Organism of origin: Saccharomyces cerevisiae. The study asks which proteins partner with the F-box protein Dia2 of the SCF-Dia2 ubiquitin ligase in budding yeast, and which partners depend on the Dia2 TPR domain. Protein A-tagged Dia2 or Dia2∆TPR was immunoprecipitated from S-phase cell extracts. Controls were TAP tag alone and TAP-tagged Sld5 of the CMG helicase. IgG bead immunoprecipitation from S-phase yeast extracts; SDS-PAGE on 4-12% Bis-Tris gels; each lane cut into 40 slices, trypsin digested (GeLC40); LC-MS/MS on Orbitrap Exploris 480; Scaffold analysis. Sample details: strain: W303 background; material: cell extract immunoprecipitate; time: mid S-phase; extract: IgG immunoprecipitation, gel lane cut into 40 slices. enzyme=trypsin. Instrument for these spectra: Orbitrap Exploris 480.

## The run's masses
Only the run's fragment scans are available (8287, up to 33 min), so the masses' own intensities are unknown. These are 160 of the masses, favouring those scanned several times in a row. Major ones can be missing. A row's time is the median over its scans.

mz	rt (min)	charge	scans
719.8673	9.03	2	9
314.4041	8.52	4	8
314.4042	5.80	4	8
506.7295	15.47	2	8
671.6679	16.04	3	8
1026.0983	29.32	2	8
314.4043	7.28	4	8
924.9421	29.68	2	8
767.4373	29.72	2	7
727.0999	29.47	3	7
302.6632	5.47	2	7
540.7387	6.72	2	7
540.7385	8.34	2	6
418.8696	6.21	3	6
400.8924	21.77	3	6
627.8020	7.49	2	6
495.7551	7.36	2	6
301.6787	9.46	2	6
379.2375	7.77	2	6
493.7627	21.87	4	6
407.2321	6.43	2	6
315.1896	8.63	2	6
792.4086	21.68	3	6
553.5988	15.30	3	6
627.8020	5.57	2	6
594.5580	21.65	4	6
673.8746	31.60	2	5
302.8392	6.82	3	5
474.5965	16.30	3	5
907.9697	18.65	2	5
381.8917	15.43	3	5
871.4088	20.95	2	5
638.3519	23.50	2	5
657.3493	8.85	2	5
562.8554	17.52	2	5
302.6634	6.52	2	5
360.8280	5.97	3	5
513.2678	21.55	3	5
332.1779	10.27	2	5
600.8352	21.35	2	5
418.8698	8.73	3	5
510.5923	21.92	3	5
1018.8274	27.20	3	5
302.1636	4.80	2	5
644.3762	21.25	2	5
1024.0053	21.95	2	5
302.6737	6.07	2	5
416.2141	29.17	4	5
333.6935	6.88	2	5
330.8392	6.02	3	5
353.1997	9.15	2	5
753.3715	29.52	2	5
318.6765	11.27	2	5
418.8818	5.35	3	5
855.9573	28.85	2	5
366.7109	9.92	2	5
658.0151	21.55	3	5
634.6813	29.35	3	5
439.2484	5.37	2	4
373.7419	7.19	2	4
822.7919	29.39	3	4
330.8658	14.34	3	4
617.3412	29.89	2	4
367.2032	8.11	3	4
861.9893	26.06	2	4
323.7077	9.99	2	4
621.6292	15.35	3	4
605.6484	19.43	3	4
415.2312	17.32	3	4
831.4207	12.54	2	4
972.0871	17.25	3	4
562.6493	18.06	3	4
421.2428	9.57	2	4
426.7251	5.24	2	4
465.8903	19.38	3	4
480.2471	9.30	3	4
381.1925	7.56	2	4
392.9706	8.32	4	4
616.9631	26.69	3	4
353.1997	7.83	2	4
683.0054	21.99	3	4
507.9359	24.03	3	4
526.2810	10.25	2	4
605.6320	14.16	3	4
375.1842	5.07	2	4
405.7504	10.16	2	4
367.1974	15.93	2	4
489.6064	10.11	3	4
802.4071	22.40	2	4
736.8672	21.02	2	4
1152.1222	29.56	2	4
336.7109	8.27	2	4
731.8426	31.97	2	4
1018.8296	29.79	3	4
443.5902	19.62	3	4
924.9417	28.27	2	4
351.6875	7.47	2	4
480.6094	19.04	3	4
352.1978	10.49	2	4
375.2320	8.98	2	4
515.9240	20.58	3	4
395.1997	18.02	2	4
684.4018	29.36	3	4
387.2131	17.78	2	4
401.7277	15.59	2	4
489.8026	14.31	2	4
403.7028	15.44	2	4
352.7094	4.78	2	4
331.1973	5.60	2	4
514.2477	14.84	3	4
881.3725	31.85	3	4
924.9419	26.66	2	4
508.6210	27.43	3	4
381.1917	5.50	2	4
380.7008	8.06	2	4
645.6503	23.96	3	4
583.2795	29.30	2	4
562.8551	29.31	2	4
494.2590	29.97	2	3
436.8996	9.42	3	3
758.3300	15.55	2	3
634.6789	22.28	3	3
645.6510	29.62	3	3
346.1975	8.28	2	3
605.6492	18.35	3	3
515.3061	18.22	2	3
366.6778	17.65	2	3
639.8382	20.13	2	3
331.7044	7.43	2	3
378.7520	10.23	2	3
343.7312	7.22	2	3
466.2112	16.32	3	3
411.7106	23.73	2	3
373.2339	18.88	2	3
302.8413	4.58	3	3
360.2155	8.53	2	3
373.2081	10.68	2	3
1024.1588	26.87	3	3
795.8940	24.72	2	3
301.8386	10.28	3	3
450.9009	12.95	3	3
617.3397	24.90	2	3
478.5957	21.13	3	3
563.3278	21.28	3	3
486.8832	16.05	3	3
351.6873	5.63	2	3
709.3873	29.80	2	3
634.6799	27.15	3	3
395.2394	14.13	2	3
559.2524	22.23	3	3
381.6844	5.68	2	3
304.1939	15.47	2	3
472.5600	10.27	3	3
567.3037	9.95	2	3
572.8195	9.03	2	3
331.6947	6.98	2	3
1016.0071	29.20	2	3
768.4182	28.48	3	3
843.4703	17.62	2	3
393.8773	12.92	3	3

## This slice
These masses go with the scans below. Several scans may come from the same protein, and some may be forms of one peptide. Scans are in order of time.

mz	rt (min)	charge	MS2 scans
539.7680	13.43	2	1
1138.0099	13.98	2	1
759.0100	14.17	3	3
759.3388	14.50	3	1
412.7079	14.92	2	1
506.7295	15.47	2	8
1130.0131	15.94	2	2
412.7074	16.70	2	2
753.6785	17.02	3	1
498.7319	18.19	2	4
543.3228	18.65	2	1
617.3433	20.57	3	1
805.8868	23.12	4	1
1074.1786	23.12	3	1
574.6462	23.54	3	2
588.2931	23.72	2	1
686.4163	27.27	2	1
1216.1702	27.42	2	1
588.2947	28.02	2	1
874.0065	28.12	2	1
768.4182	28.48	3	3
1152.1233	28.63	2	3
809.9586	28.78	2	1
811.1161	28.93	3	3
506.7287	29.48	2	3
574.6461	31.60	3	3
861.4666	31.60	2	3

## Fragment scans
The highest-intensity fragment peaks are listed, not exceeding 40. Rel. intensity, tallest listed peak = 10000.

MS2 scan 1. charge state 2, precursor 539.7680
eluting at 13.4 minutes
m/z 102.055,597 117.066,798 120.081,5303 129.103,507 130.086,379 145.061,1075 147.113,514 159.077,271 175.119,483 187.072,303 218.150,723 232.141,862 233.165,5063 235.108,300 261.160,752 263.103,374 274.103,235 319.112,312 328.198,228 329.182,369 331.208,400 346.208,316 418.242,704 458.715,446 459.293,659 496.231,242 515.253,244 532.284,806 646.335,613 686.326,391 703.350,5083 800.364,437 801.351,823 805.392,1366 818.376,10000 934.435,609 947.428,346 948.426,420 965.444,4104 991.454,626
Fragment matches: y1 +R 175.119; y2 +G 232.141; y3 +V 331.208; y4 +S 418.242; y5 +N 532.284; y7 +GN 703.350; y8 +D 818.376; y9 +F 965.444; b2 +IF 261.160; y5-NH3 515.253; y7-NH3 686.326; y8-H2O 800.364; y8-NH3 801.351; y9-H2O 947.428; y9-NH3 948.426; a2 233.165; int. FD-CO 235.108; int. FD 263.103; immonium F 120.081
Possible identities:
1. IFDGNNSVGR | almost certain
Source protein: Protein DIA2 (DIA2, Q08496)

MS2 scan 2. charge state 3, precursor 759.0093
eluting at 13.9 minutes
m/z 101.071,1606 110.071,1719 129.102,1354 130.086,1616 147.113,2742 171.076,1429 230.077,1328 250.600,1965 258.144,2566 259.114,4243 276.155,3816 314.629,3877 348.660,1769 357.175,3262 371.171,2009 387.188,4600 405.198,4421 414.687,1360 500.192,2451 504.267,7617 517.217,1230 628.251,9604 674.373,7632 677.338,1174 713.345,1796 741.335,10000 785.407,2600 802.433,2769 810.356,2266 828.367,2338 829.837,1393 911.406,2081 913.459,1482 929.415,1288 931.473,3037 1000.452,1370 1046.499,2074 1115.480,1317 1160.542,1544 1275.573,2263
Fragment matches: y1 +K 147.113; y2 +E 276.155; y3 +E 405.198; y4 +V 504.267; y6 +GI 674.373; y7 +Q 802.433; y8 +E 931.473; y9 +D 1046.499; y10 +N 1160.542; y11 +D 1275.573; b4 500.192; b4++ 250.600; b5 +Q 628.251; b5++ 314.629; b6 +I 741.335; b6++ 371.171; b7 +S 828.367; b7++ 414.687; b8 +T 929.415; b9 +A 1000.452; b10 +D 1115.480; b15++ 829.837; y1-H2O 129.102; y1-NH3 130.086; y2-H2O 258.144; y3-H2O 387.188; y7-NH3 785.407; y8-H2O 913.459; b6-CH4SO 677.338; b7-H2O 810.356; b8-H2O 911.406; a6 713.345; int. DN 230.077; immonium Q 101.071; immonium H 110.071
Possible identities:
1. HTNM(+15.99)QISTADNDEQGIVEEK | almost certain
Source protein: Protein DIA2 (DIA2, Q08496)

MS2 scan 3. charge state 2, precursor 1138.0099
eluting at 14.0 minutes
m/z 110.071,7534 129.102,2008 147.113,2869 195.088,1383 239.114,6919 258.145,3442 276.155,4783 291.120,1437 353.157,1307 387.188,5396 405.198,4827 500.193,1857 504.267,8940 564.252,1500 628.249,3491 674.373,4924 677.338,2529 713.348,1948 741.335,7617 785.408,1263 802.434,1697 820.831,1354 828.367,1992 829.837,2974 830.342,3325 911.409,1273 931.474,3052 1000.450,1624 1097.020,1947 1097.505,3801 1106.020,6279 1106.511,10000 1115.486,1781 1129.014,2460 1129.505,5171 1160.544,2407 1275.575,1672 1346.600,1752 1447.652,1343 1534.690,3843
The same neutral mass as scan 2, in a different charge state and at about the same time. Shared peaks include that scan's y2, y3, y4, y6, y7, y8, y10 and y11.
Fragment matches: y1 +K 147.113; y2 +E 276.155; y3 +E 405.198; y4 +V 504.267; y6 +GI 674.373; y7 +Q 802.434; y8 +E 931.474; y10 +ND 1160.544; y11 +D 1275.575; y12 +A 1346.600; y13 +T 1447.652; y14 +S 1534.690; b2 +HT 239.114; b3 +N 353.157; b4 +M(+15.99) 500.193; b5 +Q 628.249; b6 +I 741.335; b7 +S 828.367; b9 +TA 1000.450; b10 +D 1115.486; b15++ 829.837; y1-H2O 129.102; y2-H2O 258.145; y3-H2O 387.188; y7-NH3 785.408; b5-CH4SO 564.252; b6-CH4SO 677.338; b8-H2O 911.409; b15-H2O++ 820.831; p-H2O++ 1129.014; p-NH3++ 1129.505; immonium H 110.071; b15++ 13C 830.342
Possible identities:
1. HTNM(+15.99)QISTADNDEQGIVEEK | almost certain
Source protein: Protein DIA2 (DIA2, Q08496)

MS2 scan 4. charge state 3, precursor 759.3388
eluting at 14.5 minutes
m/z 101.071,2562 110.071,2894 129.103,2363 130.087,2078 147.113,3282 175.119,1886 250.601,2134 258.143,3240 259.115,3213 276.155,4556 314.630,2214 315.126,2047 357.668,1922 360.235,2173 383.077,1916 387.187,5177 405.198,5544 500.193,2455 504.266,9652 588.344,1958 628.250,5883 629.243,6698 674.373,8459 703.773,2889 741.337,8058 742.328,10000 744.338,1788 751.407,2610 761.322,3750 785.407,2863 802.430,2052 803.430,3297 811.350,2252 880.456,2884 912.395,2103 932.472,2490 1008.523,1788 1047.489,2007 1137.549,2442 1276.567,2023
Against scan 2, the neutral mass is about 0.99 Da heavier. Shared peaks include that scan's b5, b5++, b6, y1, y2, y3, y4 and y6. Shifted by that mass: scan 2's y7 to 803.430, y8 to 932.472, y9 to 1047.489, y11 to 1276.567.
Fragment matches: y1 +K 147.113; y2 +E 276.155; y3 +E 405.198; y4 +V 504.266; y6 +GI 674.373; y7 +Q(+0.98) 803.430; y8 +E 932.472; y9 +D 1047.489; y11 +DN 1276.567; b4 500.193; b4++ 250.601; b5 +Q 628.250; b5++ 314.630; b6 +I 741.337; y1-H2O 129.103; y1-NH3 130.087; y2-H2O 258.143; y3-H2O 387.187; y7-H2O 785.407; b7-NH3 811.350; b8-NH3 912.395; immonium Q 101.071; immonium H 110.071
Possible identities:
1. HTNM(+15.99)QISTADNDEQ(+0.98)GIVEEK | more likely than not
2. HTNM(+15.99)QISTADN(+0.98)DEQGIVEEK | less likely
Positional isomers that this scan does not fully resolve.
Source protein: Protein DIA2 (DIA2, Q08496)

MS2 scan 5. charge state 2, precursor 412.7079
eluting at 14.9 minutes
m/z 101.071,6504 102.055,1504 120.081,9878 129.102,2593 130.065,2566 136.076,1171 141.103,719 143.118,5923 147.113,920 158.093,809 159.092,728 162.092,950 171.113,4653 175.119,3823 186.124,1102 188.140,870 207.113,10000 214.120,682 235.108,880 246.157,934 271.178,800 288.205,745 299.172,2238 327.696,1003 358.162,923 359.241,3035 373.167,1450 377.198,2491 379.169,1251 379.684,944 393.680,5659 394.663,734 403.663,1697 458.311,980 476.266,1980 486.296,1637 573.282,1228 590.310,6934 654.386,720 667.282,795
Fragment matches: y1 +R 175.119; y2 +A 246.157; y3 +M 377.198; y4 +V 476.266; y5 +N 590.310; b2 +SF 235.108; y1-NH3 158.093; y5-NH3 573.282; a2 207.113; int. NV-CO 186.124; int. NV 214.120; immonium F 120.081
Possible identities:
1. SFNVMAR | almost certain
Source protein: Protein DIA2 (DIA2, Q08496)

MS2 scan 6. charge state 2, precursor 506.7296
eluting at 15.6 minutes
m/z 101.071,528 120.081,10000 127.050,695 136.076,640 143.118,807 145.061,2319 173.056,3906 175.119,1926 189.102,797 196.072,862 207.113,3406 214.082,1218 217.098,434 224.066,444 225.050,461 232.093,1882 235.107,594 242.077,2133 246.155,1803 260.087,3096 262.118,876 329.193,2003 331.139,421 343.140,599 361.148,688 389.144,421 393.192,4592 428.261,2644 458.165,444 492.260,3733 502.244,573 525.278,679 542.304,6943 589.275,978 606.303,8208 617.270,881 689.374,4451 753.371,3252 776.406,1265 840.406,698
Fragment matches: y1 +R 175.119; y2 +A 246.155; y3 +M(+15.99) 393.192; y4 +V 492.260; y5 +N 606.303; y6 +F 753.371; y7 +S 840.406; b2 +DG 173.056; b3 +S 260.087; y3-CH4SO 329.193; y4-CH4SO 428.261; y5-CH4SO 542.304; y5-NH3 589.275; y6-CH4SO 689.374; y7-CH4SO 776.406; b3-H2O 242.077; b4-H2O 389.144; a2 145.061; a3 232.093; int. SF-CO 207.113; int. SF-H2O 217.098; int. SF 235.107; int. FN 262.118; immonium F 120.081
Possible identities:
1. DGSFNVM(+15.99)AR | almost certain
Source protein: Protein DIA2 (DIA2, Q08496)

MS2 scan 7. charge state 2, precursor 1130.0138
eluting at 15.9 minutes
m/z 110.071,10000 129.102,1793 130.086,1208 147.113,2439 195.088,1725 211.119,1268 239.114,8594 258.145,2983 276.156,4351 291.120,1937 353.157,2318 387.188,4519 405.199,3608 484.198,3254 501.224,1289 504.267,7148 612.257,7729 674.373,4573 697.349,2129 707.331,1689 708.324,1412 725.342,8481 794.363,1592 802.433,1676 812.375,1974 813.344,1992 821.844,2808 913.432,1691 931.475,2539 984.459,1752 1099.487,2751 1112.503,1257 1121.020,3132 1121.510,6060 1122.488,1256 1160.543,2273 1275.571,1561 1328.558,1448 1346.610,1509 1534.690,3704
Against scan 3, this peptide measures about 15.99 Da lighter. The peaks in common include that scan's y4, y6, y7, y8, y10, y11, y12 and y14. Shifted by that mass: that scan's b4 to 484.198, b5 to 612.257, b6 to 725.342, b7 to 812.375, b9 to 984.459.
Fragment matches: y1 +K 147.113; y2 +E 276.156; y3 +E 405.199; y4 +V 504.267; y6 +GI 674.373; y7 +Q 802.433; y8 +E 931.475; y10 +ND 1160.543; y11 +D 1275.571; y12 +A 1346.610; y14 +ST 1534.690; b2 +HT 239.114; b3 +N 353.157; b4 +M 484.198; b5 +Q 612.257; b6 +I 725.342; b7 +S 812.375; b9 +TA 984.459; b10 +D 1099.487; b12 +ND 1328.558; b15++ +EQG 821.844; y1-H2O 129.102; y1-NH3 130.086; y2-H2O 258.145; y3-H2O 387.188; b6-H2O 707.331; b7-H2O 794.363; a2 211.119; a6 697.349; p-H2O++ 1121.020; p-NH3++ 1121.510; immonium H 110.071
Possible identities:
1. HTNMQISTADNDEQGIVEEK | almost certain
Source protein: Protein DIA2 (DIA2, Q08496)

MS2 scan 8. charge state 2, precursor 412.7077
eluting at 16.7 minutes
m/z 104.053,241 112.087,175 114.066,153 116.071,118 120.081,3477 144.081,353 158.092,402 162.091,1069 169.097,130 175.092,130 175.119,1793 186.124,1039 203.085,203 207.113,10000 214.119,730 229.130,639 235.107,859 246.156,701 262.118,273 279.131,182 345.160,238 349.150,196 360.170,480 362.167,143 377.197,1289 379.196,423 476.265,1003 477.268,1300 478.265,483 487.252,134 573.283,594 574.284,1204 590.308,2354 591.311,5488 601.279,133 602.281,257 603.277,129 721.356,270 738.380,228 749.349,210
The same precursor as scan 5, but 2 min later. Shared peaks include scan 5's b2, y1, y2, y3, y4 and y5.
Fragment matches: y1 +R 175.119; y2 +A 246.156; y3 +M 377.197; y4 +V 476.265; y5 +N 590.308; b2 +SF 235.107; b3 +N 349.150; y1-NH3 158.092; y2-NH3 229.130; y3-NH3 360.170; y5-NH3 573.283; a2 207.113; int. MA-CO 175.092; int. NV-CO 186.124; int. MA 203.085; int. NV 214.119; int. FN 262.118; int. NVM 345.160; immonium M 104.053; immonium R-NH3 112.087; immonium F 120.081
Possible identities:
1. SFNVMAR | almost certain
Source protein: Protein DIA2 (DIA2, Q08496)

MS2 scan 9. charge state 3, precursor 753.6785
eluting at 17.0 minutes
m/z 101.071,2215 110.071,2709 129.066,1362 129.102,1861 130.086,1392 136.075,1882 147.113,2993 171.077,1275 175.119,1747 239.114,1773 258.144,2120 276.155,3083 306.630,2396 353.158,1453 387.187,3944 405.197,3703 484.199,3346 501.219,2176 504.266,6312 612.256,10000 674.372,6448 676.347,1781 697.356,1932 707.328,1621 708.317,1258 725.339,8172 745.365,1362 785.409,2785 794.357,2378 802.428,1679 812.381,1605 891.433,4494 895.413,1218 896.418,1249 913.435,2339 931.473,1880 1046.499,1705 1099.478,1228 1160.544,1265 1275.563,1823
The same neutral mass as scan 7, at another charge. Shared peaks include scan 7's y2, y3, y4, y6, y7, y8, y10 and y11.
Fragment matches: y1 +K 147.113; y2 +E 276.155; y3 +E 405.197; y4 +V 504.266; y6 +GI 674.372; y7 +Q 802.428; y8 +E 931.473; y9 +D 1046.499; y10 +N 1160.544; y11 +D 1275.563; b2 +HT 239.114; b3 +N 353.158; b4 +M 484.199; b5 +Q 612.256; b5++ 306.630; b6 +I 725.339; b10 1099.478; y1-H2O 129.102; y1-NH3 130.086; y2-H2O 258.144; y3-H2O 387.187; y7-NH3 785.409; b6-H2O 707.328; b6-NH3 708.317; b7-H2O 794.357; b8-H2O 895.413; immonium Q 101.071; immonium H 110.071; b8-H2O 13C 896.418
Possible identities:
1. HTNMQISTADNDEQGIVEEK | almost certain
Source protein: Protein DIA2 (DIA2, Q08496)

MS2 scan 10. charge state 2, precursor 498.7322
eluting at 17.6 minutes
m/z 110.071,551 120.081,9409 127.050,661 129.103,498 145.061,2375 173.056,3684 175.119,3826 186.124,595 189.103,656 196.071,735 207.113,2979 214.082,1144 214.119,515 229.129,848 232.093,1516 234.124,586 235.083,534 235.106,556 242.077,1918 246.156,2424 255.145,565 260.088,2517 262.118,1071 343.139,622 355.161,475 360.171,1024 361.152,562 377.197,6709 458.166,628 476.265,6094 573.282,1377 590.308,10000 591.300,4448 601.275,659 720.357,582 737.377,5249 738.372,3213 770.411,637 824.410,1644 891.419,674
Relative to scan 6, the neutral mass is about 15.99 Da lighter. Shared peaks include scan 6's b2, b3, y1 and y2. Moved by the same mass: scan 6's y3 to 377.197, y4 to 476.265, y5 to 590.308, y6 to 737.377, y7 to 824.410.
Fragment matches: y1 +R 175.119; y2 +A 246.156; y3 +M 377.197; y4 +V 476.265; y5 +N 590.308; y6 +F 737.377; y7 +S 824.410; b2 +DG 173.056; b3 +S 260.088; y2-NH3 229.129; y3-NH3 360.171; y5-NH3 573.282; y6-NH3 720.357; b3-H2O 242.077; a2 145.061; a3 232.093; int. NV-CO 186.124; int. SF-CO 207.113; int. NV 214.119; int. FN-CO 234.124; int. SF 235.106; int. FN 262.118; immonium F 120.081
Possible identities:
1. DGSFNVMAR | almost certain
Source protein: Protein DIA2 (DIA2, Q08496)

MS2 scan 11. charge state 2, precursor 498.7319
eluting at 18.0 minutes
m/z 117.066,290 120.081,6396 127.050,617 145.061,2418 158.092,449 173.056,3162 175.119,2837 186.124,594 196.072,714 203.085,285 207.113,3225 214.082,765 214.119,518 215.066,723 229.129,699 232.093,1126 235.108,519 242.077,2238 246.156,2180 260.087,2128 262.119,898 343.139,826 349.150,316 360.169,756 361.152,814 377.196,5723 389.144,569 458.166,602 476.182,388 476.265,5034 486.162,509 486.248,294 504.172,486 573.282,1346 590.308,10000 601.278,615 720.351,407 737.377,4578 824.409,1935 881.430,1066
The same precursor as scan 10 and at about the same time. The peaks in common include that scan's b3, y1, y2, y3, y4, y5, y6 and y7.
Fragment matches: y1 +R 175.119; y2 +A 246.156; y3 +M 377.196; y4 +V 476.265; y5 +N 590.308; y6 +F 737.377; y7 +S 824.409; y8 +G 881.430; b2 +DG 173.056; b3 +S 260.087; y1-NH3 158.092; y2-NH3 229.129; y3-NH3 360.169; y5-NH3 573.282; y6-NH3 720.351; b3-H2O 242.077; b4-H2O 389.144; b5-NH3 504.172; a2 145.061; a3 232.093; int. NV-CO 186.124; int. MA 203.085; int. SF-CO 207.113; int. NV 214.119; int. SF 235.108; int. FN 262.119; int. SFN 349.150; immonium F 120.081
Possible identities:
1. DGSFNVMAR | almost certain
Source protein: Protein DIA2 (DIA2, Q08496)

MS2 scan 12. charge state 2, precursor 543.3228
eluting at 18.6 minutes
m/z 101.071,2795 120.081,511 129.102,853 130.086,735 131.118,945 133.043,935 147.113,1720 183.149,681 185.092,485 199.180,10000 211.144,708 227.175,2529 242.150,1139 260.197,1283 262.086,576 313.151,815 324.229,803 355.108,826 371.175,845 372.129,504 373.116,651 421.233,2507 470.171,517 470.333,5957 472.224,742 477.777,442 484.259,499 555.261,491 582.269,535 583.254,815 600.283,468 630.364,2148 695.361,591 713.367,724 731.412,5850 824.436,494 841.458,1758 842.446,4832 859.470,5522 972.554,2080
Fragment matches: y1 +K 147.113; y2 +L 260.197; y4 +PL 470.333; y5 +C(+57.02) 630.364; y6 +T 731.412; y7 +Q 859.470; y8 +L 972.554; b2 +IL 227.175; b6 713.367; y1-H2O 129.102; y1-NH3 130.086; y7-H2O 841.458; y7-NH3 842.446; y7-H2O++ 421.233; y8-H2O++ 477.777; b6-H2O 695.361; a2 199.180; int. PL-CO 183.149; int. PL 211.144; int. LQ 242.150; int. TC(+57.02) 262.086; int. PLL 324.229; int. C(+57.02)PL 371.175; int. TC(+57.02)PL 472.224; int. C(+57.02)PLL 484.259; immonium Q 101.071; immonium C(cam) 133.043
Possible identities:
1. ILQTC(+57.02)PLLK | almost certain
Source protein: Protein DIA2 (DIA2, Q08496)

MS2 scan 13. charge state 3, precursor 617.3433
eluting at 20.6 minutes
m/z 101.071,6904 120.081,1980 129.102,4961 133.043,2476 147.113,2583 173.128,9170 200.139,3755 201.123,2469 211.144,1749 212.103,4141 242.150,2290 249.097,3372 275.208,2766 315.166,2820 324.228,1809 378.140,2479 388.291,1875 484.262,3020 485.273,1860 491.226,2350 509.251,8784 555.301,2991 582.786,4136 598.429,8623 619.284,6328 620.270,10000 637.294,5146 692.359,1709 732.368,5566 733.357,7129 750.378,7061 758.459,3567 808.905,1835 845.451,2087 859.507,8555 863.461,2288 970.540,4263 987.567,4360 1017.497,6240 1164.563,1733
Fragment matches: y1 +K 147.113; y2 +K 275.208; y3 +L 388.291; y5 +PL 598.429; y6 +C(+57.02) 758.459; y7 +T 859.507; y8 +Q 987.567; b5 637.294; b6 +I 750.378; b7 +L 863.461; y1-H2O 129.102; y8-NH3 970.540; b2-NH3 249.097; b3-NH3 378.140; b4-NH3 491.226; b5-H2O 619.284; b5-NH3 620.270; b6-H2O 732.368; b6-NH3 733.357; b7-H2O 845.451; a1 101.071; int. PL 211.144; int. LQ 242.150; int. PLL 324.228; int. C(+57.02)PLL 484.262; immonium C(cam) 133.043
Possible identities:
1. QHELEILQTC(+57.02)PLLKK | almost certain
Source protein: Protein DIA2 (DIA2, Q08496)

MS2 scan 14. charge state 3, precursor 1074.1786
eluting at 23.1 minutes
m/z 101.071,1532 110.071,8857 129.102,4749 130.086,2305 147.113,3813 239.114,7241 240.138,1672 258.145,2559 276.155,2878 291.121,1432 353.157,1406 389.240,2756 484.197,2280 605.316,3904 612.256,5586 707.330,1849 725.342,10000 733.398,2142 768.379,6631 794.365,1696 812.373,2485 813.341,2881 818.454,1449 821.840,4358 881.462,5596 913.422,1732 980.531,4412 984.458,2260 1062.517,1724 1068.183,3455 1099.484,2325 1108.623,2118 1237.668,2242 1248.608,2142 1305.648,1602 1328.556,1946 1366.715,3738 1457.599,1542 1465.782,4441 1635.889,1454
Compared with scan 9, this peptide measures about 961.50 Da heavier. Recurring here: that scan's b2, b3, b4, b5, b6, b10, y1 and y2. Moved by the same mass: scan 9's y3 to 1366.715 (y11 here), y4 to 1465.782 (y12 here), y6 to 1635.889 (y14 here).
Fragment matches: y1 +K 147.113; y2 +E 276.155; y3 +L 389.240; y5 +SE 605.316; y6 +Y 768.379; y7 +I 881.462; y8 +V 980.531; y9 +K 1108.623; y10 +E 1237.668; y11 +E 1366.715; y12 +V 1465.782; y12++ 733.398; y14 +GI 1635.889; y14++ 818.454; y22++ 1248.608; b2 +HT 239.114; b3 +N 353.157; b4 +M 484.197; b5 +Q 612.256; b6 +I 725.342; b7 +S 812.373; b8 +T 913.422; b9 +A 984.458; b10 +D 1099.484; b12 +ND 1328.556; b13 +E 1457.599; b15++ +QG 821.840; y1-H2O 129.102; y1-NH3 130.086; y2-H2O 258.145; b6-H2O 707.330; b7-H2O 794.365; p-H2O+++ 1068.183; immonium Q 101.071; immonium H 110.071
Possible identities:
1. HTNMQISTADNDEQGIVEEKVIYSELEK | almost certain
Source protein: Protein DIA2 (DIA2, Q08496)

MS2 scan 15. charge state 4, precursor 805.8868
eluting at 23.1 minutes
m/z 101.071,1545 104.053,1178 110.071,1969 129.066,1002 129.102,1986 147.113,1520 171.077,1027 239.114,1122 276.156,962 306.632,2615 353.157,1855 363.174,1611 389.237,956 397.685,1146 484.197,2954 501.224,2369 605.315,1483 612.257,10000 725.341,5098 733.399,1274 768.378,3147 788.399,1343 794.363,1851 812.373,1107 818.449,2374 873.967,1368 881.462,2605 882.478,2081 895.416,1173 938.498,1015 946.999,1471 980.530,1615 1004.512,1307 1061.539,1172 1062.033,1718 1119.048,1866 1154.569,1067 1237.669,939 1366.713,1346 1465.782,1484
Same neutral mass as scan 14, at another charge and at about the same time. Recurring here: that scan's y6, y7, y8, y10, y11, y12, y12++ and y14++.
Fragment matches: y1 +K 147.113; y2 +E 276.156; y3 +L 389.237; y5 +SE 605.315; y6 +Y 768.378; y7 +I 881.462; y8 +V 980.530; y10 +EK 1237.669; y11 +E 1366.713; y12 +V 1465.782; y12++ 733.399; y14++ +GI 818.449; y15++ +Q 882.478; y16++ +E 946.999; y17++ +D 1004.512; y18++ +N 1061.539; y19++ +D 1119.048; y20++ +A 1154.569; b2 +HT 239.114; b3 +N 353.157; b4 +M 484.197; b5 +Q 612.257; b5++ 306.632; b6 +I 725.341; b6++ 363.174; b7 +S 812.373; y1-H2O 129.102; y15-NH3++ 873.967; b7-H2O 794.363; b7-H2O++ 397.685; b8-H2O 895.416; immonium Q 101.071; immonium M 104.053; immonium H 110.071; y18++ 13C 1062.033
Possible identities:
1. HTNMQISTADNDEQGIVEEKVIYSELEK | almost certain
Source protein: Protein DIA2 (DIA2, Q08496)

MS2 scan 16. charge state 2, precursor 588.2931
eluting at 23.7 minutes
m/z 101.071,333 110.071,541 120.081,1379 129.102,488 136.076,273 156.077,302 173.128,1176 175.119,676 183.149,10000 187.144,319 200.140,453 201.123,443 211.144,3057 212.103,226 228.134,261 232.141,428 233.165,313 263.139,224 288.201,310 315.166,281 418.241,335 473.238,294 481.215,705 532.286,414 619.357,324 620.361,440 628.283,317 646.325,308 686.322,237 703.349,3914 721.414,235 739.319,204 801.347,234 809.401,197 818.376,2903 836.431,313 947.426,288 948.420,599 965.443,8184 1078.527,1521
Compared with scan 1, the neutral mass is about 97.05 Da heavier. Recurring here: scan 1's y1, y2, y4, y5, y7, y8 and y9.
Fragment matches: y1 +R 175.119; y2 +G 232.141; y4 +SV 418.241; y5 +N 532.286; y6 +N 646.325; y7 +G 703.349; y8 +D 818.376; y9 +F 965.443; y10 +I 1078.527; b2 +PI 211.144; b4 +FD 473.238; y7-NH3 686.322; y8-NH3 801.347; y9-H2O 947.426; y9-NH3 948.420; a2 183.149; immonium F 120.081
Possible identities:
1. PIFDGNNSVGR | almost certain
Source protein: Protein DIA2 (DIA2, Q08496)

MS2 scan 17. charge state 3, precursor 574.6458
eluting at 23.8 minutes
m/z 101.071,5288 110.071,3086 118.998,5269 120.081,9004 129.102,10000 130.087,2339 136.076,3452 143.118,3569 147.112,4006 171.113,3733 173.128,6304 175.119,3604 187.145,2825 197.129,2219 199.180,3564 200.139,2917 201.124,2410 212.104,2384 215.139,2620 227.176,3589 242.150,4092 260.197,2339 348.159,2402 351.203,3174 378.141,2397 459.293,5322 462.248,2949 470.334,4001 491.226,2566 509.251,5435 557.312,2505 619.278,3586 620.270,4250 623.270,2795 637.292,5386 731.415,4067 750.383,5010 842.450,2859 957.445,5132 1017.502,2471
Compared with scan 13, this peptide measures about 128.09 Da lighter. Recurring here: that scan's b5, b6 and y1. Shifted by that mass: scan 13's y3 to 260.197 (y2 here), y5 to 470.334 (y4 here), y7 to 731.415 (y6 here).
Fragment matches: y1 +K 147.112; y2 +L 260.197; y3++ +L 187.145; y4 +P 470.334; y6 +TC(+57.02) 731.415; b5 637.292; b6 +I 750.383; y1-H2O 129.102; y1-NH3 130.087; y7-NH3 842.450; b3-NH3 378.141; b4-NH3 491.226; b5-H2O 619.278; b5-NH3 620.270; a1 101.071; immonium H 110.071
Possible identities:
1. QHELEILQTC(+57.02)PLLK | almost certain
Source protein: Protein DIA2 (DIA2, Q08496)

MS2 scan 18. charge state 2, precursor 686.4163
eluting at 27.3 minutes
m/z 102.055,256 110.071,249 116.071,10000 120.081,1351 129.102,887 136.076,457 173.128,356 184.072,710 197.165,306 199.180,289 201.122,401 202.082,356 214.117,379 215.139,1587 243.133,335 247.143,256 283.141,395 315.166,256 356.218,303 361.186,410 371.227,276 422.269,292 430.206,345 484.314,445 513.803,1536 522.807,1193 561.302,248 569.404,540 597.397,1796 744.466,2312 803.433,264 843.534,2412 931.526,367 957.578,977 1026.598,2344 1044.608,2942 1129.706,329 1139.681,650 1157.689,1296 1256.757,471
Fragment matches: y1 +P 116.071; y2 +V 215.139; b3 +KIE 371.227; b4 +L 484.314; b5 +I 597.397; b6 +F 744.466; b7 +V 843.534; b7++ 422.269; b8 +N 957.578; b9 +S 1044.608; b9++ 522.807; b10 +L 1157.689; b11 +V 1256.757; b9-H2O 1026.598; b9-H2O++ 513.803; b10-H2O 1139.681; a5 569.404; int. SL-CO 173.128; int. NS-H2O 184.072; int. SL 201.122; int. NS 202.082; int. VN 214.117; int. IE 243.133; int. FV 247.143; int. NSL 315.166; int. IEL 356.218; int. FVN 361.186; immonium E 102.055; immonium F 120.081
Possible identities:
1. KIELIFVNSLVP | almost certain
Source protein: Protein DIA2 (DIA2, Q08496)

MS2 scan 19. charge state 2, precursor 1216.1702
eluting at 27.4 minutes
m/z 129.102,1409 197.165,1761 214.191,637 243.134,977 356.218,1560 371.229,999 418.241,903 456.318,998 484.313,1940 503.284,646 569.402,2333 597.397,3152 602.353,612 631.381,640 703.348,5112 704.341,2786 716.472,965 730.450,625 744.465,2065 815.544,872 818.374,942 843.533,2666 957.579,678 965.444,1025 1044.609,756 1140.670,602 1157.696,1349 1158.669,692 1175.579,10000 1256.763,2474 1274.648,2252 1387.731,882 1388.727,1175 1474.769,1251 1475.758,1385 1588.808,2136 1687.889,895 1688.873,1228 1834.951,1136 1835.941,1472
Against scan 18, the neutral mass is about 1059.51 Da heavier. The peaks in common include that scan's b4, b5, b6, b7, b8, b9, b10 and b11. Shifted by that mass: scan 18's y1 to 1175.579 (y11 here), y2 to 1274.648 (y12 here).
Fragment matches: y4 418.241; y7 +GNN 703.348; y8 +D 818.374; y9 +F 965.444; y11 +PI 1175.579; y12 +V 1274.648; y13 +L 1387.731; y14 +S 1474.769; y15 +N 1588.808; y16 +V 1687.889; y17 +F 1834.951; b3 +KIE 371.229; b4 +L 484.313; b5 +I 597.397; b6 +F 744.465; b7 +V 843.533; b8 +N 957.579; b9 +S 1044.609; b10 +L 1157.696; b11 +V 1256.763; b10-NH3 1140.670; a2 214.191; a4 456.318; a5 569.402; a6 716.472; a7 815.544; int. IE 243.134; int. IEL 356.218; int. ELIF 503.284; y13 13C 1388.727; y17 13C 1835.941
Possible identities:
1. KIELIFVNSLVPIFDGNNSVGR | almost certain
Source protein: Protein DIA2 (DIA2, Q08496)

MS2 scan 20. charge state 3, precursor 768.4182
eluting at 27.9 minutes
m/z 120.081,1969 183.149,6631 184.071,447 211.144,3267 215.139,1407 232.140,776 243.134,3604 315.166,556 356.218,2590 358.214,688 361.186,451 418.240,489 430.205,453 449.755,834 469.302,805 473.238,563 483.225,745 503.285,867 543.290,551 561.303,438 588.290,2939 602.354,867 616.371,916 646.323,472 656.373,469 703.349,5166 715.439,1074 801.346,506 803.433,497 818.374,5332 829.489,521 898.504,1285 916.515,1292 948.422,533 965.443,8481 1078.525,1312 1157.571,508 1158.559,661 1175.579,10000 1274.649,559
Compared with scan 19, this peptide measures about 128.09 Da lighter. Shared peaks include that scan's y4, y7, y8, y9, y11 and y12. Moved by the same mass: that scan's b3 to 243.134 (b2 here), b4 to 356.218 (b3 here), b5 to 469.302 (b4 here), b6 to 616.371 (b5 here), b7 to 715.439 (b6 here).
Fragment matches: y2 +GR 232.140; y4 +SV 418.240; y6 +NN 646.323; y7 +G 703.349; y8 +D 818.374; y9 +F 965.443; y9++ 483.225; y10 +I 1078.525; y11 +P 1175.579; y11++ 588.290; y12 +V 1274.649; b2 +IE 243.134; b3 +L 356.218; b4 +I 469.302; b5 +F 616.371; b6 +V 715.439; b7 +N 829.489; b8 +S 916.515; y8-NH3 801.346; y9-NH3 948.422; y11-H2O 1157.571; y11-NH3 1158.559; b8-H2O 898.504; a2 215.139; int. PI-CO 183.149; int. PI 211.144; int. NSL 315.166; int. PIF 358.214; int. FVN 361.186; int. PIFD 473.238; int. ELIF 503.285; immonium F 120.081
Possible identities:
1. IELIFVNSLVPIFDGNNSVGR | almost certain
Source protein: Protein DIA2 (DIA2, Q08496)

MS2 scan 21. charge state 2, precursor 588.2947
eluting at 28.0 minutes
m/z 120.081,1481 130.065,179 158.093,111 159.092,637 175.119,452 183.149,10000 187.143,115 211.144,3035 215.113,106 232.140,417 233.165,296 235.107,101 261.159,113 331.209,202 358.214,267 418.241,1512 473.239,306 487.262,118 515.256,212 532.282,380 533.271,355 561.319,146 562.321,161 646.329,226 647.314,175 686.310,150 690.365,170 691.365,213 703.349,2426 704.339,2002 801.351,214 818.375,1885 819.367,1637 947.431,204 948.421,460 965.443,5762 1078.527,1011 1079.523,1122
The same precursor as scan 16, but 4 min later. The peaks in common include that scan's y2, y4, y5, y6, y7, y8, y9 and y10.
Fragment matches: y1 +R 175.119; y2 +G 232.140; y3 +V 331.209; y4 +S 418.241; y5 +N 532.282; y6 +N 646.329; y7 +G 703.349; y8 +D 818.375; y9 +F 965.443; y10 +I 1078.527; b2 +PI 211.144; b3 +F 358.214; b4 +D 473.239; y1-NH3 158.093; y2-NH3 215.113; y5-NH3 515.256; y8-NH3 801.351; y9-H2O 947.431; y9-NH3 948.421; a2 183.149; int. IF-CO 233.165; int. IF 261.159; immonium F 120.081; y10 13C 1079.523
Possible identities:
1. PIFDGNNSVGR | almost certain
Source protein: Protein DIA2 (DIA2, Q08496)

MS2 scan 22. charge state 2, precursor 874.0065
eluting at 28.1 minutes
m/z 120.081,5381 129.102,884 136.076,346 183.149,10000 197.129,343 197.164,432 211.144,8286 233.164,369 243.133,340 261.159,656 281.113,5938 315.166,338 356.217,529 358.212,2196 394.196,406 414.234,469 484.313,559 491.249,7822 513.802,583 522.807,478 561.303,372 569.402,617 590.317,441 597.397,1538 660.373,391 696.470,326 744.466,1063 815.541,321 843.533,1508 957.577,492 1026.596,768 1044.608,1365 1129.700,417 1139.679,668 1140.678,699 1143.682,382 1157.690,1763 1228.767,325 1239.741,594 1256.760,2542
Relative to scan 18, this peptide measures about 375.18 Da heavier. Recurring here: that scan's b5, b6, b7, b8, b9, b9++, b10 and b11. Shifted by that mass: that scan's y1 to 491.249 (y4 here), y2 to 590.317 (y5 here).
Fragment matches: y2 +FD 281.113; y3 +I 394.196; y4 +P 491.249; y5 +V 590.317; b4 484.313; b5 +I 597.397; b6 +F 744.466; b7 +V 843.533; b8 +N 957.577; b9 +S 1044.608; b9++ 522.807; b10 +L 1157.690; b11 +V 1256.760; b9-H2O 1026.596; b9-H2O++ 513.802; b10-H2O 1139.679; b11-NH3 1239.741; a5 569.402; a7 815.541; a10 1129.700; a11 1228.767; int. PI-CO 183.149; int. VP 197.129; int. PI 211.144; int. IF-CO 233.164; int. IE 243.133; int. IF 261.159; int. NSL 315.166; int. IEL 356.217; int. PIF 358.212; int. VNSL 414.234; immonium F 120.081; b10-H2O 13C 1140.678
Possible identities:
1. KIELIFVNSLVPIFD | almost certain
Source protein: Protein DIA2 (DIA2, Q08496)

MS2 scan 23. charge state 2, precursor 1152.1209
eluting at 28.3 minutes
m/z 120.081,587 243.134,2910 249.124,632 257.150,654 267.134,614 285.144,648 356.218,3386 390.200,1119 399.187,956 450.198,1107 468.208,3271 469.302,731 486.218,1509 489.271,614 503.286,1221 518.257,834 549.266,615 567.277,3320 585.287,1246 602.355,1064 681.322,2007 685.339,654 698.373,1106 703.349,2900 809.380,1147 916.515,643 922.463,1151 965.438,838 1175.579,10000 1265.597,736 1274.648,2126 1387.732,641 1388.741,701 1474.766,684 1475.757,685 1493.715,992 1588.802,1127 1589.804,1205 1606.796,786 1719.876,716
The same neutral mass as scan 20, at another charge and at about the same time. Shared peaks include that scan's b2, b3, b4, b8, y7, y9, y11 and y12.
Fragment matches: y7 703.349; y9 +FD 965.438; y11 +PI 1175.579; y12 +V 1274.648; y13 +L 1387.732; y14 +S 1474.766; y15 +N 1588.802; b2 +IE 243.134; b3 +L 356.218; b4 +I 469.302; b8 916.515; y7-H2O 685.339; int. ELIF 503.286; immonium F 120.081; y13 13C 1388.741; y14 13C 1475.757; y15 13C 1589.804
Possible identities:
1. IELIFVNSLVPIFDGNNSVGR | almost certain
Source protein: Protein DIA2 (DIA2, Q08496)

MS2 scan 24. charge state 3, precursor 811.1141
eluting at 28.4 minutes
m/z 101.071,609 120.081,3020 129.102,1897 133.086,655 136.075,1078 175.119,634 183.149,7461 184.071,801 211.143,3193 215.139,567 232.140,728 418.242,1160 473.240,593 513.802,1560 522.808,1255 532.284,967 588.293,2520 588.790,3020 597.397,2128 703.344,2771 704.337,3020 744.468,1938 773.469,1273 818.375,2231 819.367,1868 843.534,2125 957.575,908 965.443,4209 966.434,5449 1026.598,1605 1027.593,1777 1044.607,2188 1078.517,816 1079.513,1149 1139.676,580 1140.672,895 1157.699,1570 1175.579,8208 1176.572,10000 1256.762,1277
The same neutral mass as scan 19, at another charge. Recurring here: that scan's b9, b10, b11, y4, y7, y8, y9 and y11.
Fragment matches: y1 +R 175.119; y2 +G 232.140; y4 +SV 418.242; y5 +N 532.284; y7 +GN 703.344; y8 +D 818.375; y9 +F 965.443; y11 +PI 1175.579; y11++ 588.293; b5 597.397; b6 +F 744.468; b7 +V 843.534; b8 +N 957.575; b9 +S 1044.607; b9++ 522.808; b10 +L 1157.699; b11 +V 1256.762; b9-H2O 1026.598; b9-H2O++ 513.802; b10-H2O 1139.676; b10-NH3 1140.672; int. PI-CO 183.149; int. PI 211.143; int. PIFD 473.240; immonium F 120.081; y11++ 13C 588.790; b9-H2O 13C 1027.593
Possible identities:
1. KIELIFVNSLVPIFDGNNSVGR | almost certain
Source protein: Protein DIA2 (DIA2, Q08496)

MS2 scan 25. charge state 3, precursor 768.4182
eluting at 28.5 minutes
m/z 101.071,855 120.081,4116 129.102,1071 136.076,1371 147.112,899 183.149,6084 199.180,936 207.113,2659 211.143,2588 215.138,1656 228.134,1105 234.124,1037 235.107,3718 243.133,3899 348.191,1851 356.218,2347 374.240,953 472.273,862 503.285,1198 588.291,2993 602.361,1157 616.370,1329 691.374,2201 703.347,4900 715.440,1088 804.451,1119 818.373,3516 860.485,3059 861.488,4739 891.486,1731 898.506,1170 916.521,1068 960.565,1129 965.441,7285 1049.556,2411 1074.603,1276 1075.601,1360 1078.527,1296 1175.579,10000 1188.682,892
Same precursor as scan 20. The peaks in common include that scan's b6, b8, y7, y8, y9, y10, y11 and y11++.
Fragment matches: y7 703.347; y8 +D 818.373; y9 +F 965.441; y10 +I 1078.527; y11 +P 1175.579; y11++ 588.291; b2 +IE 243.133; b3 +L 356.218; b5 +IF 616.370; b6 +V 715.440; b8 +NS 916.521; b8-H2O 898.506; a2 215.138; int. PI-CO 183.149; int. PI 211.143; immonium F 120.081
Possible identities:
1. IELIFVNSLVPIFDGNNSVGR | almost certain
Source protein: Protein DIA2 (DIA2, Q08496)
Probably mixed in: SFIINVPFLENLK, charge 2, m/z 767.44; its peaks: y1 147.112; b2 235.107; b3 348.191; y3 374.240; y4 503.285; y7 860.485

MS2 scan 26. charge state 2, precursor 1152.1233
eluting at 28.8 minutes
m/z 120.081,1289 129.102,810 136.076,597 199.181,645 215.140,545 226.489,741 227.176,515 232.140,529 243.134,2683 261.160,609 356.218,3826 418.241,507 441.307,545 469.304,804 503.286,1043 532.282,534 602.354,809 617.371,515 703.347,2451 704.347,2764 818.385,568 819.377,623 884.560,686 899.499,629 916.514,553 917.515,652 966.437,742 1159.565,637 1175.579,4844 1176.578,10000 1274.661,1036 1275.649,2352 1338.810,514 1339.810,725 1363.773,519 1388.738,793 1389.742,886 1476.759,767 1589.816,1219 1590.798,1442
Same neutral mass as scan 20, in a different charge state. Shared peaks include scan 20's b2, b3, b4, b8, y2, y4, y7 and y11.
Fragment matches: y2 +GR 232.140; y4 +SV 418.241; y5 +N 532.282; y7 +GN 703.347; y11 1175.579; b2 +IE 243.134; b3 +L 356.218; b4 +I 469.304; b8 916.514; b12 1338.810; a2 215.140; a4 441.307; int. LI-CO 199.181; int. LI 227.176; int. IF 261.160; int. ELIF 503.286; immonium F 120.081; b12 13C 1339.810
Possible identities:
1. IELIFVNSLVPIFDGNNSVGR | almost certain
Source protein: Protein DIA2 (DIA2, Q08496)

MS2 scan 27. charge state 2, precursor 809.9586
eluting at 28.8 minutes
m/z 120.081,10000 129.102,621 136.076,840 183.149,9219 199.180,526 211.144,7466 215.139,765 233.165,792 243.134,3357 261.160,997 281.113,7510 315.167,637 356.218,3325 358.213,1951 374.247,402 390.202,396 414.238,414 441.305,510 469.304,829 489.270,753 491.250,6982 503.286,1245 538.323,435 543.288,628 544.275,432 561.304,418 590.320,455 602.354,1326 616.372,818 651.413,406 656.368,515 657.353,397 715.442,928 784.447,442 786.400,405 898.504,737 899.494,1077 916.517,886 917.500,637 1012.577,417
Against scan 22, the neutral mass is about 128.10 Da lighter. Shared peaks include scan 22's y2, y4 and y5. Moved by the same mass: that scan's b4 to 356.218 (b3 here), b5 to 469.304 (b4 here), b6 to 616.372 (b5 here), b7 to 715.442 (b6 here), b9 to 916.517 (b8 here).
Fragment matches: y2 +FD 281.113; y4 +PI 491.250; y5 +V 590.320; b2 +IE 243.134; b3 +L 356.218; b4 +I 469.304; b5 +F 616.372; b6 +V 715.442; b8 +NS 916.517; b8-H2O 898.504; b8-NH3 899.494; b9-NH3 1012.577; a2 215.139; a4 441.305; int. PI-CO 183.149; int. PI 211.144; int. IF-CO 233.165; int. IF 261.160; int. NSL 315.167; int. PIF 358.213; int. LIF 374.247; int. VNSL 414.238; int. ELIF 503.286; immonium F 120.081
Possible identities:
1. IELIFVNSLVPIFD | almost certain
Source protein: Protein DIA2 (DIA2, Q08496)

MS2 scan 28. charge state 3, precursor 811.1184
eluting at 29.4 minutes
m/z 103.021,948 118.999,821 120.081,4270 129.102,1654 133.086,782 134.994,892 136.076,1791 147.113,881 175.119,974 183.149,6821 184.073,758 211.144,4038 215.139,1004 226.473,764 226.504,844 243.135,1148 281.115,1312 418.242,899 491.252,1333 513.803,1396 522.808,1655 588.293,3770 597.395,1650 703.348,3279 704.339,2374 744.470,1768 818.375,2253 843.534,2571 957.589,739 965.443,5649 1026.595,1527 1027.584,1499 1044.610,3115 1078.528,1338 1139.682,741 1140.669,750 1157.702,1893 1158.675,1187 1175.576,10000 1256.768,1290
The same neutral mass as scan 19, in a different charge state, but 2 min later. Shared peaks include that scan's b9, b10, b11, y4, y7, y8, y9 and y11.
Fragment matches: y1 +R 175.119; y4 +SVG 418.242; y7 +GNN 703.348; y8 +D 818.375; y9 +F 965.443; y10 +I 1078.528; y11 +P 1175.576; y11++ 588.293; b5 597.395; b6 +F 744.470; b7 +V 843.534; b9 +NS 1044.610; b9++ 522.808; b10 +L 1157.702; b11 +V 1256.768; b9-H2O 1026.595; b9-NH3 1027.584; b9-H2O++ 513.803; b10-H2O 1139.682; b10-NH3 1140.669; int. PI-CO 183.149; int. PI 211.144; int. IE-CO 215.139; int. IE 243.135; immonium F 120.081
Possible identities:
1. KIELIFVNSLVPIFDGNNSVGR | almost certain
Source protein: Protein DIA2 (DIA2, Q08496)

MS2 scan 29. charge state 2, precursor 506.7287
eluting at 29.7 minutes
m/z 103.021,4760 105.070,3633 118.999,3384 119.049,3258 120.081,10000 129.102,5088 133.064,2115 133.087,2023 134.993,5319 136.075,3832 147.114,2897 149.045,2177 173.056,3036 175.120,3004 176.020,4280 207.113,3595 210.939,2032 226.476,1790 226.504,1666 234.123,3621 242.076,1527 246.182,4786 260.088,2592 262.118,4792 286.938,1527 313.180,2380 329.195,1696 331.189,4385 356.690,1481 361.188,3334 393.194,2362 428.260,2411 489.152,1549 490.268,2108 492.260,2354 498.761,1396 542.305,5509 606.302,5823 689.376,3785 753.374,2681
The same precursor as scan 6, but 14 min later. Recurring here: scan 6's b2, b3, y1, y3, y4, y5 and y6.
Fragment matches: y1 +R 175.120; y3 +M(+15.99)A 393.194; y4 +V 492.260; y5 +N 606.302; y6 +F 753.374; b2 +DG 173.056; b3 +S 260.088; y3-CH4SO 329.195; y4-CH4SO 428.260; y5-CH4SO 542.305; y6-CH4SO 689.376; b3-H2O 242.076; int. FNV 361.188; immonium F 120.081
Possible identities:
1. DGSFNVM(+15.99)AR | almost certain
Source protein: Protein DIA2 (DIA2, Q08496)

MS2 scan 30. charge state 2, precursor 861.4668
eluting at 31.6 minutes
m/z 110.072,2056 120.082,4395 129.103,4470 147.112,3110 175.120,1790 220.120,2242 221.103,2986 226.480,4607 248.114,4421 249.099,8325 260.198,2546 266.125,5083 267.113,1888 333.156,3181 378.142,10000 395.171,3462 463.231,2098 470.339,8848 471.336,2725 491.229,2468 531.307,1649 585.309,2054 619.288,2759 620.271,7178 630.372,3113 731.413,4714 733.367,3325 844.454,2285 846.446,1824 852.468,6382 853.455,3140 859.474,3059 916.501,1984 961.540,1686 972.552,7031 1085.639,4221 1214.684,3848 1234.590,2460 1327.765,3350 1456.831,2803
The same neutral mass as scan 17, in a different charge state, but 8 min later. The peaks in common include that scan's y1, y2, y4 and y6.
Fragment matches: y1 +K 147.112; y2 +L 260.198; y4 +PL 470.339; y5 +C(+57.02) 630.372; y6 +T 731.413; y7 +Q 859.474; y8 +L 972.552; y9 +I 1085.639; y10 +E 1214.684; y11 +L 1327.765; y12 +E 1456.831; b2 +QH 266.125; b3 +E 395.171; y1-H2O 129.103; b2-H2O 248.114; b2-NH3 249.099; b3-NH3 378.142; b4-NH3 491.229; b5-H2O 619.288; b5-NH3 620.271; b7-NH3 846.446; b10-H2O 1234.590; p-H2O++ 852.468; immonium H 110.072
Possible identities:
1. QHELEILQTC(+57.02)PLLK | almost certain
Source protein: Protein DIA2 (DIA2, Q08496)

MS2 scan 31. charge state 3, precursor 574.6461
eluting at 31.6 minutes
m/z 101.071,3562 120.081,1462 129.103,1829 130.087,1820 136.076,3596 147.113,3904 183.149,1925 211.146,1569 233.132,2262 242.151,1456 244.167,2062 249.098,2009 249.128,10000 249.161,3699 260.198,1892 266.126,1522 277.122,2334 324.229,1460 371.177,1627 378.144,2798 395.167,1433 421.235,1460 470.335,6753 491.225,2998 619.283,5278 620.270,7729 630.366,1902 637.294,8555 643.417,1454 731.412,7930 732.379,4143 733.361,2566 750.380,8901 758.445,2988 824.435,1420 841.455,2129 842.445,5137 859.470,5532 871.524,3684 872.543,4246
The same precursor as scan 17, but 8 min later. Recurring here: that scan's b5, b6, y1, y2, y4 and y6.
Fragment matches: y1 +K 147.113; y2 +L 260.198; y4 +PL 470.335; y5 +C(+57.02) 630.366; y6 +T 731.412; y7 +Q 859.470; b2 +QH 266.126; b3 +E 395.167; b5 +LE 637.294; b6 +I 750.380; y1-H2O 129.103; y1-NH3 130.087; y7-H2O 841.455; y7-NH3 842.445; y7-H2O++ 421.235; b2-NH3 249.098; b3-NH3 378.144; b4-NH3 491.225; b5-H2O 619.283; b5-NH3 620.270; b6-NH3 733.361; a1 101.071; int. PL-CO 183.149; int. PL 211.146; int. LQ 242.151; int. PLL 324.229; int. C(+57.02)PL 371.177
Possible identities:
1. QHELEILQTC(+57.02)PLLK | almost certain
Source protein: Protein DIA2 (DIA2, Q08496)

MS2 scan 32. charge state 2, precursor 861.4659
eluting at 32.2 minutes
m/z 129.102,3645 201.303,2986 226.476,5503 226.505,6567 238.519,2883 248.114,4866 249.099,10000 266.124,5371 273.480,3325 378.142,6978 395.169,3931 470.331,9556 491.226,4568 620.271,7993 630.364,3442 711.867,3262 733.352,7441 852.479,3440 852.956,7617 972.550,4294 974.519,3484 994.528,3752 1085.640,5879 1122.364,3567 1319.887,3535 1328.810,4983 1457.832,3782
The same neutral mass as scan 31, at another charge. Shared peaks include that scan's b2, b3, y4 and y5.
Fragment matches: y4 470.331; y5 +C(+57.02) 630.364; y8 +LQT 972.550; y9 +I 1085.640; b2 +QH 266.124; b3 +E 395.169; y1-H2O 129.102; b2-H2O 248.114; b2-NH3 249.099; b3-NH3 378.142; b4-NH3 491.226; b5-NH3 620.271; b6-NH3 733.352; p-NH3++ 852.956
Possible identities:
1. QHELEILQTC(+57.02)PLLK | highly likely
Source protein: Protein DIA2 (DIA2, Q08496)

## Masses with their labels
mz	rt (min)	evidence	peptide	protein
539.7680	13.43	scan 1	IFDGNNSVGR	DIA2
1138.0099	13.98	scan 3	HTNM(+15.99)QISTADNDEQGIVEEK	DIA2
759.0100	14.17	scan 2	HTNM(+15.99)QISTADNDEQGIVEEK	DIA2
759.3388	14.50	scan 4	HTNM(+15.99)QISTADNDEQ(+0.98)GIVEEK (site uncertain)	DIA2
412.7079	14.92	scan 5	SFNVMAR	DIA2
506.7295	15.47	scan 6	DGSFNVM(+15.99)AR	DIA2
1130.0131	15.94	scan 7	HTNMQISTADNDEQGIVEEK	DIA2
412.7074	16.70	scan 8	SFNVMAR	DIA2
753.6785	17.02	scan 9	HTNMQISTADNDEQGIVEEK	DIA2
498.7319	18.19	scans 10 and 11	DGSFNVMAR	DIA2
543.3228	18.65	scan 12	ILQTC(+57.02)PLLK	DIA2
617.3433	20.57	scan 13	QHELEILQTC(+57.02)PLLKK	DIA2
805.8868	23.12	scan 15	HTNMQISTADNDEQGIVEEKVIYSELEK	DIA2
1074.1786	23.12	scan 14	HTNMQISTADNDEQGIVEEKVIYSELEK	DIA2
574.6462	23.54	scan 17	QHELEILQTC(+57.02)PLLK	DIA2
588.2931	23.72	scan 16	PIFDGNNSVGR	DIA2
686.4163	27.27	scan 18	KIELIFVNSLVP	DIA2
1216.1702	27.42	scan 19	KIELIFVNSLVPIFDGNNSVGR	DIA2
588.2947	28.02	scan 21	PIFDGNNSVGR	DIA2
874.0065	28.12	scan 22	KIELIFVNSLVPIFD	DIA2
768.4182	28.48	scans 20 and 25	IELIFVNSLVPIFDGNNSVGR	DIA2
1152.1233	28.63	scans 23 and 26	IELIFVNSLVPIFDGNNSVGR	DIA2
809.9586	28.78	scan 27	IELIFVNSLVPIFD	DIA2
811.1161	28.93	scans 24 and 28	KIELIFVNSLVPIFDGNNSVGR	DIA2
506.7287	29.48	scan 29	DGSFNVM(+15.99)AR	DIA2
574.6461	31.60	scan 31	QHELEILQTC(+57.02)PLLK	DIA2
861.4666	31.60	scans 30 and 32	QHELEILQTC(+57.02)PLLK	DIA2

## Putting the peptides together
- Scans 1, 2, 3, 4, 5, 6, 7, 8, 9, 10, 11, 12, 13, 14, 15, 16, 17, 18, 19, 20, 21, 22, 23, 24, 25, 26, 27, 28, 29, 30, 31 and 32: 14 peptides of Protein DIA2 (DIA2, Q08496). These scans cover residues 355-427 of its 732 residues.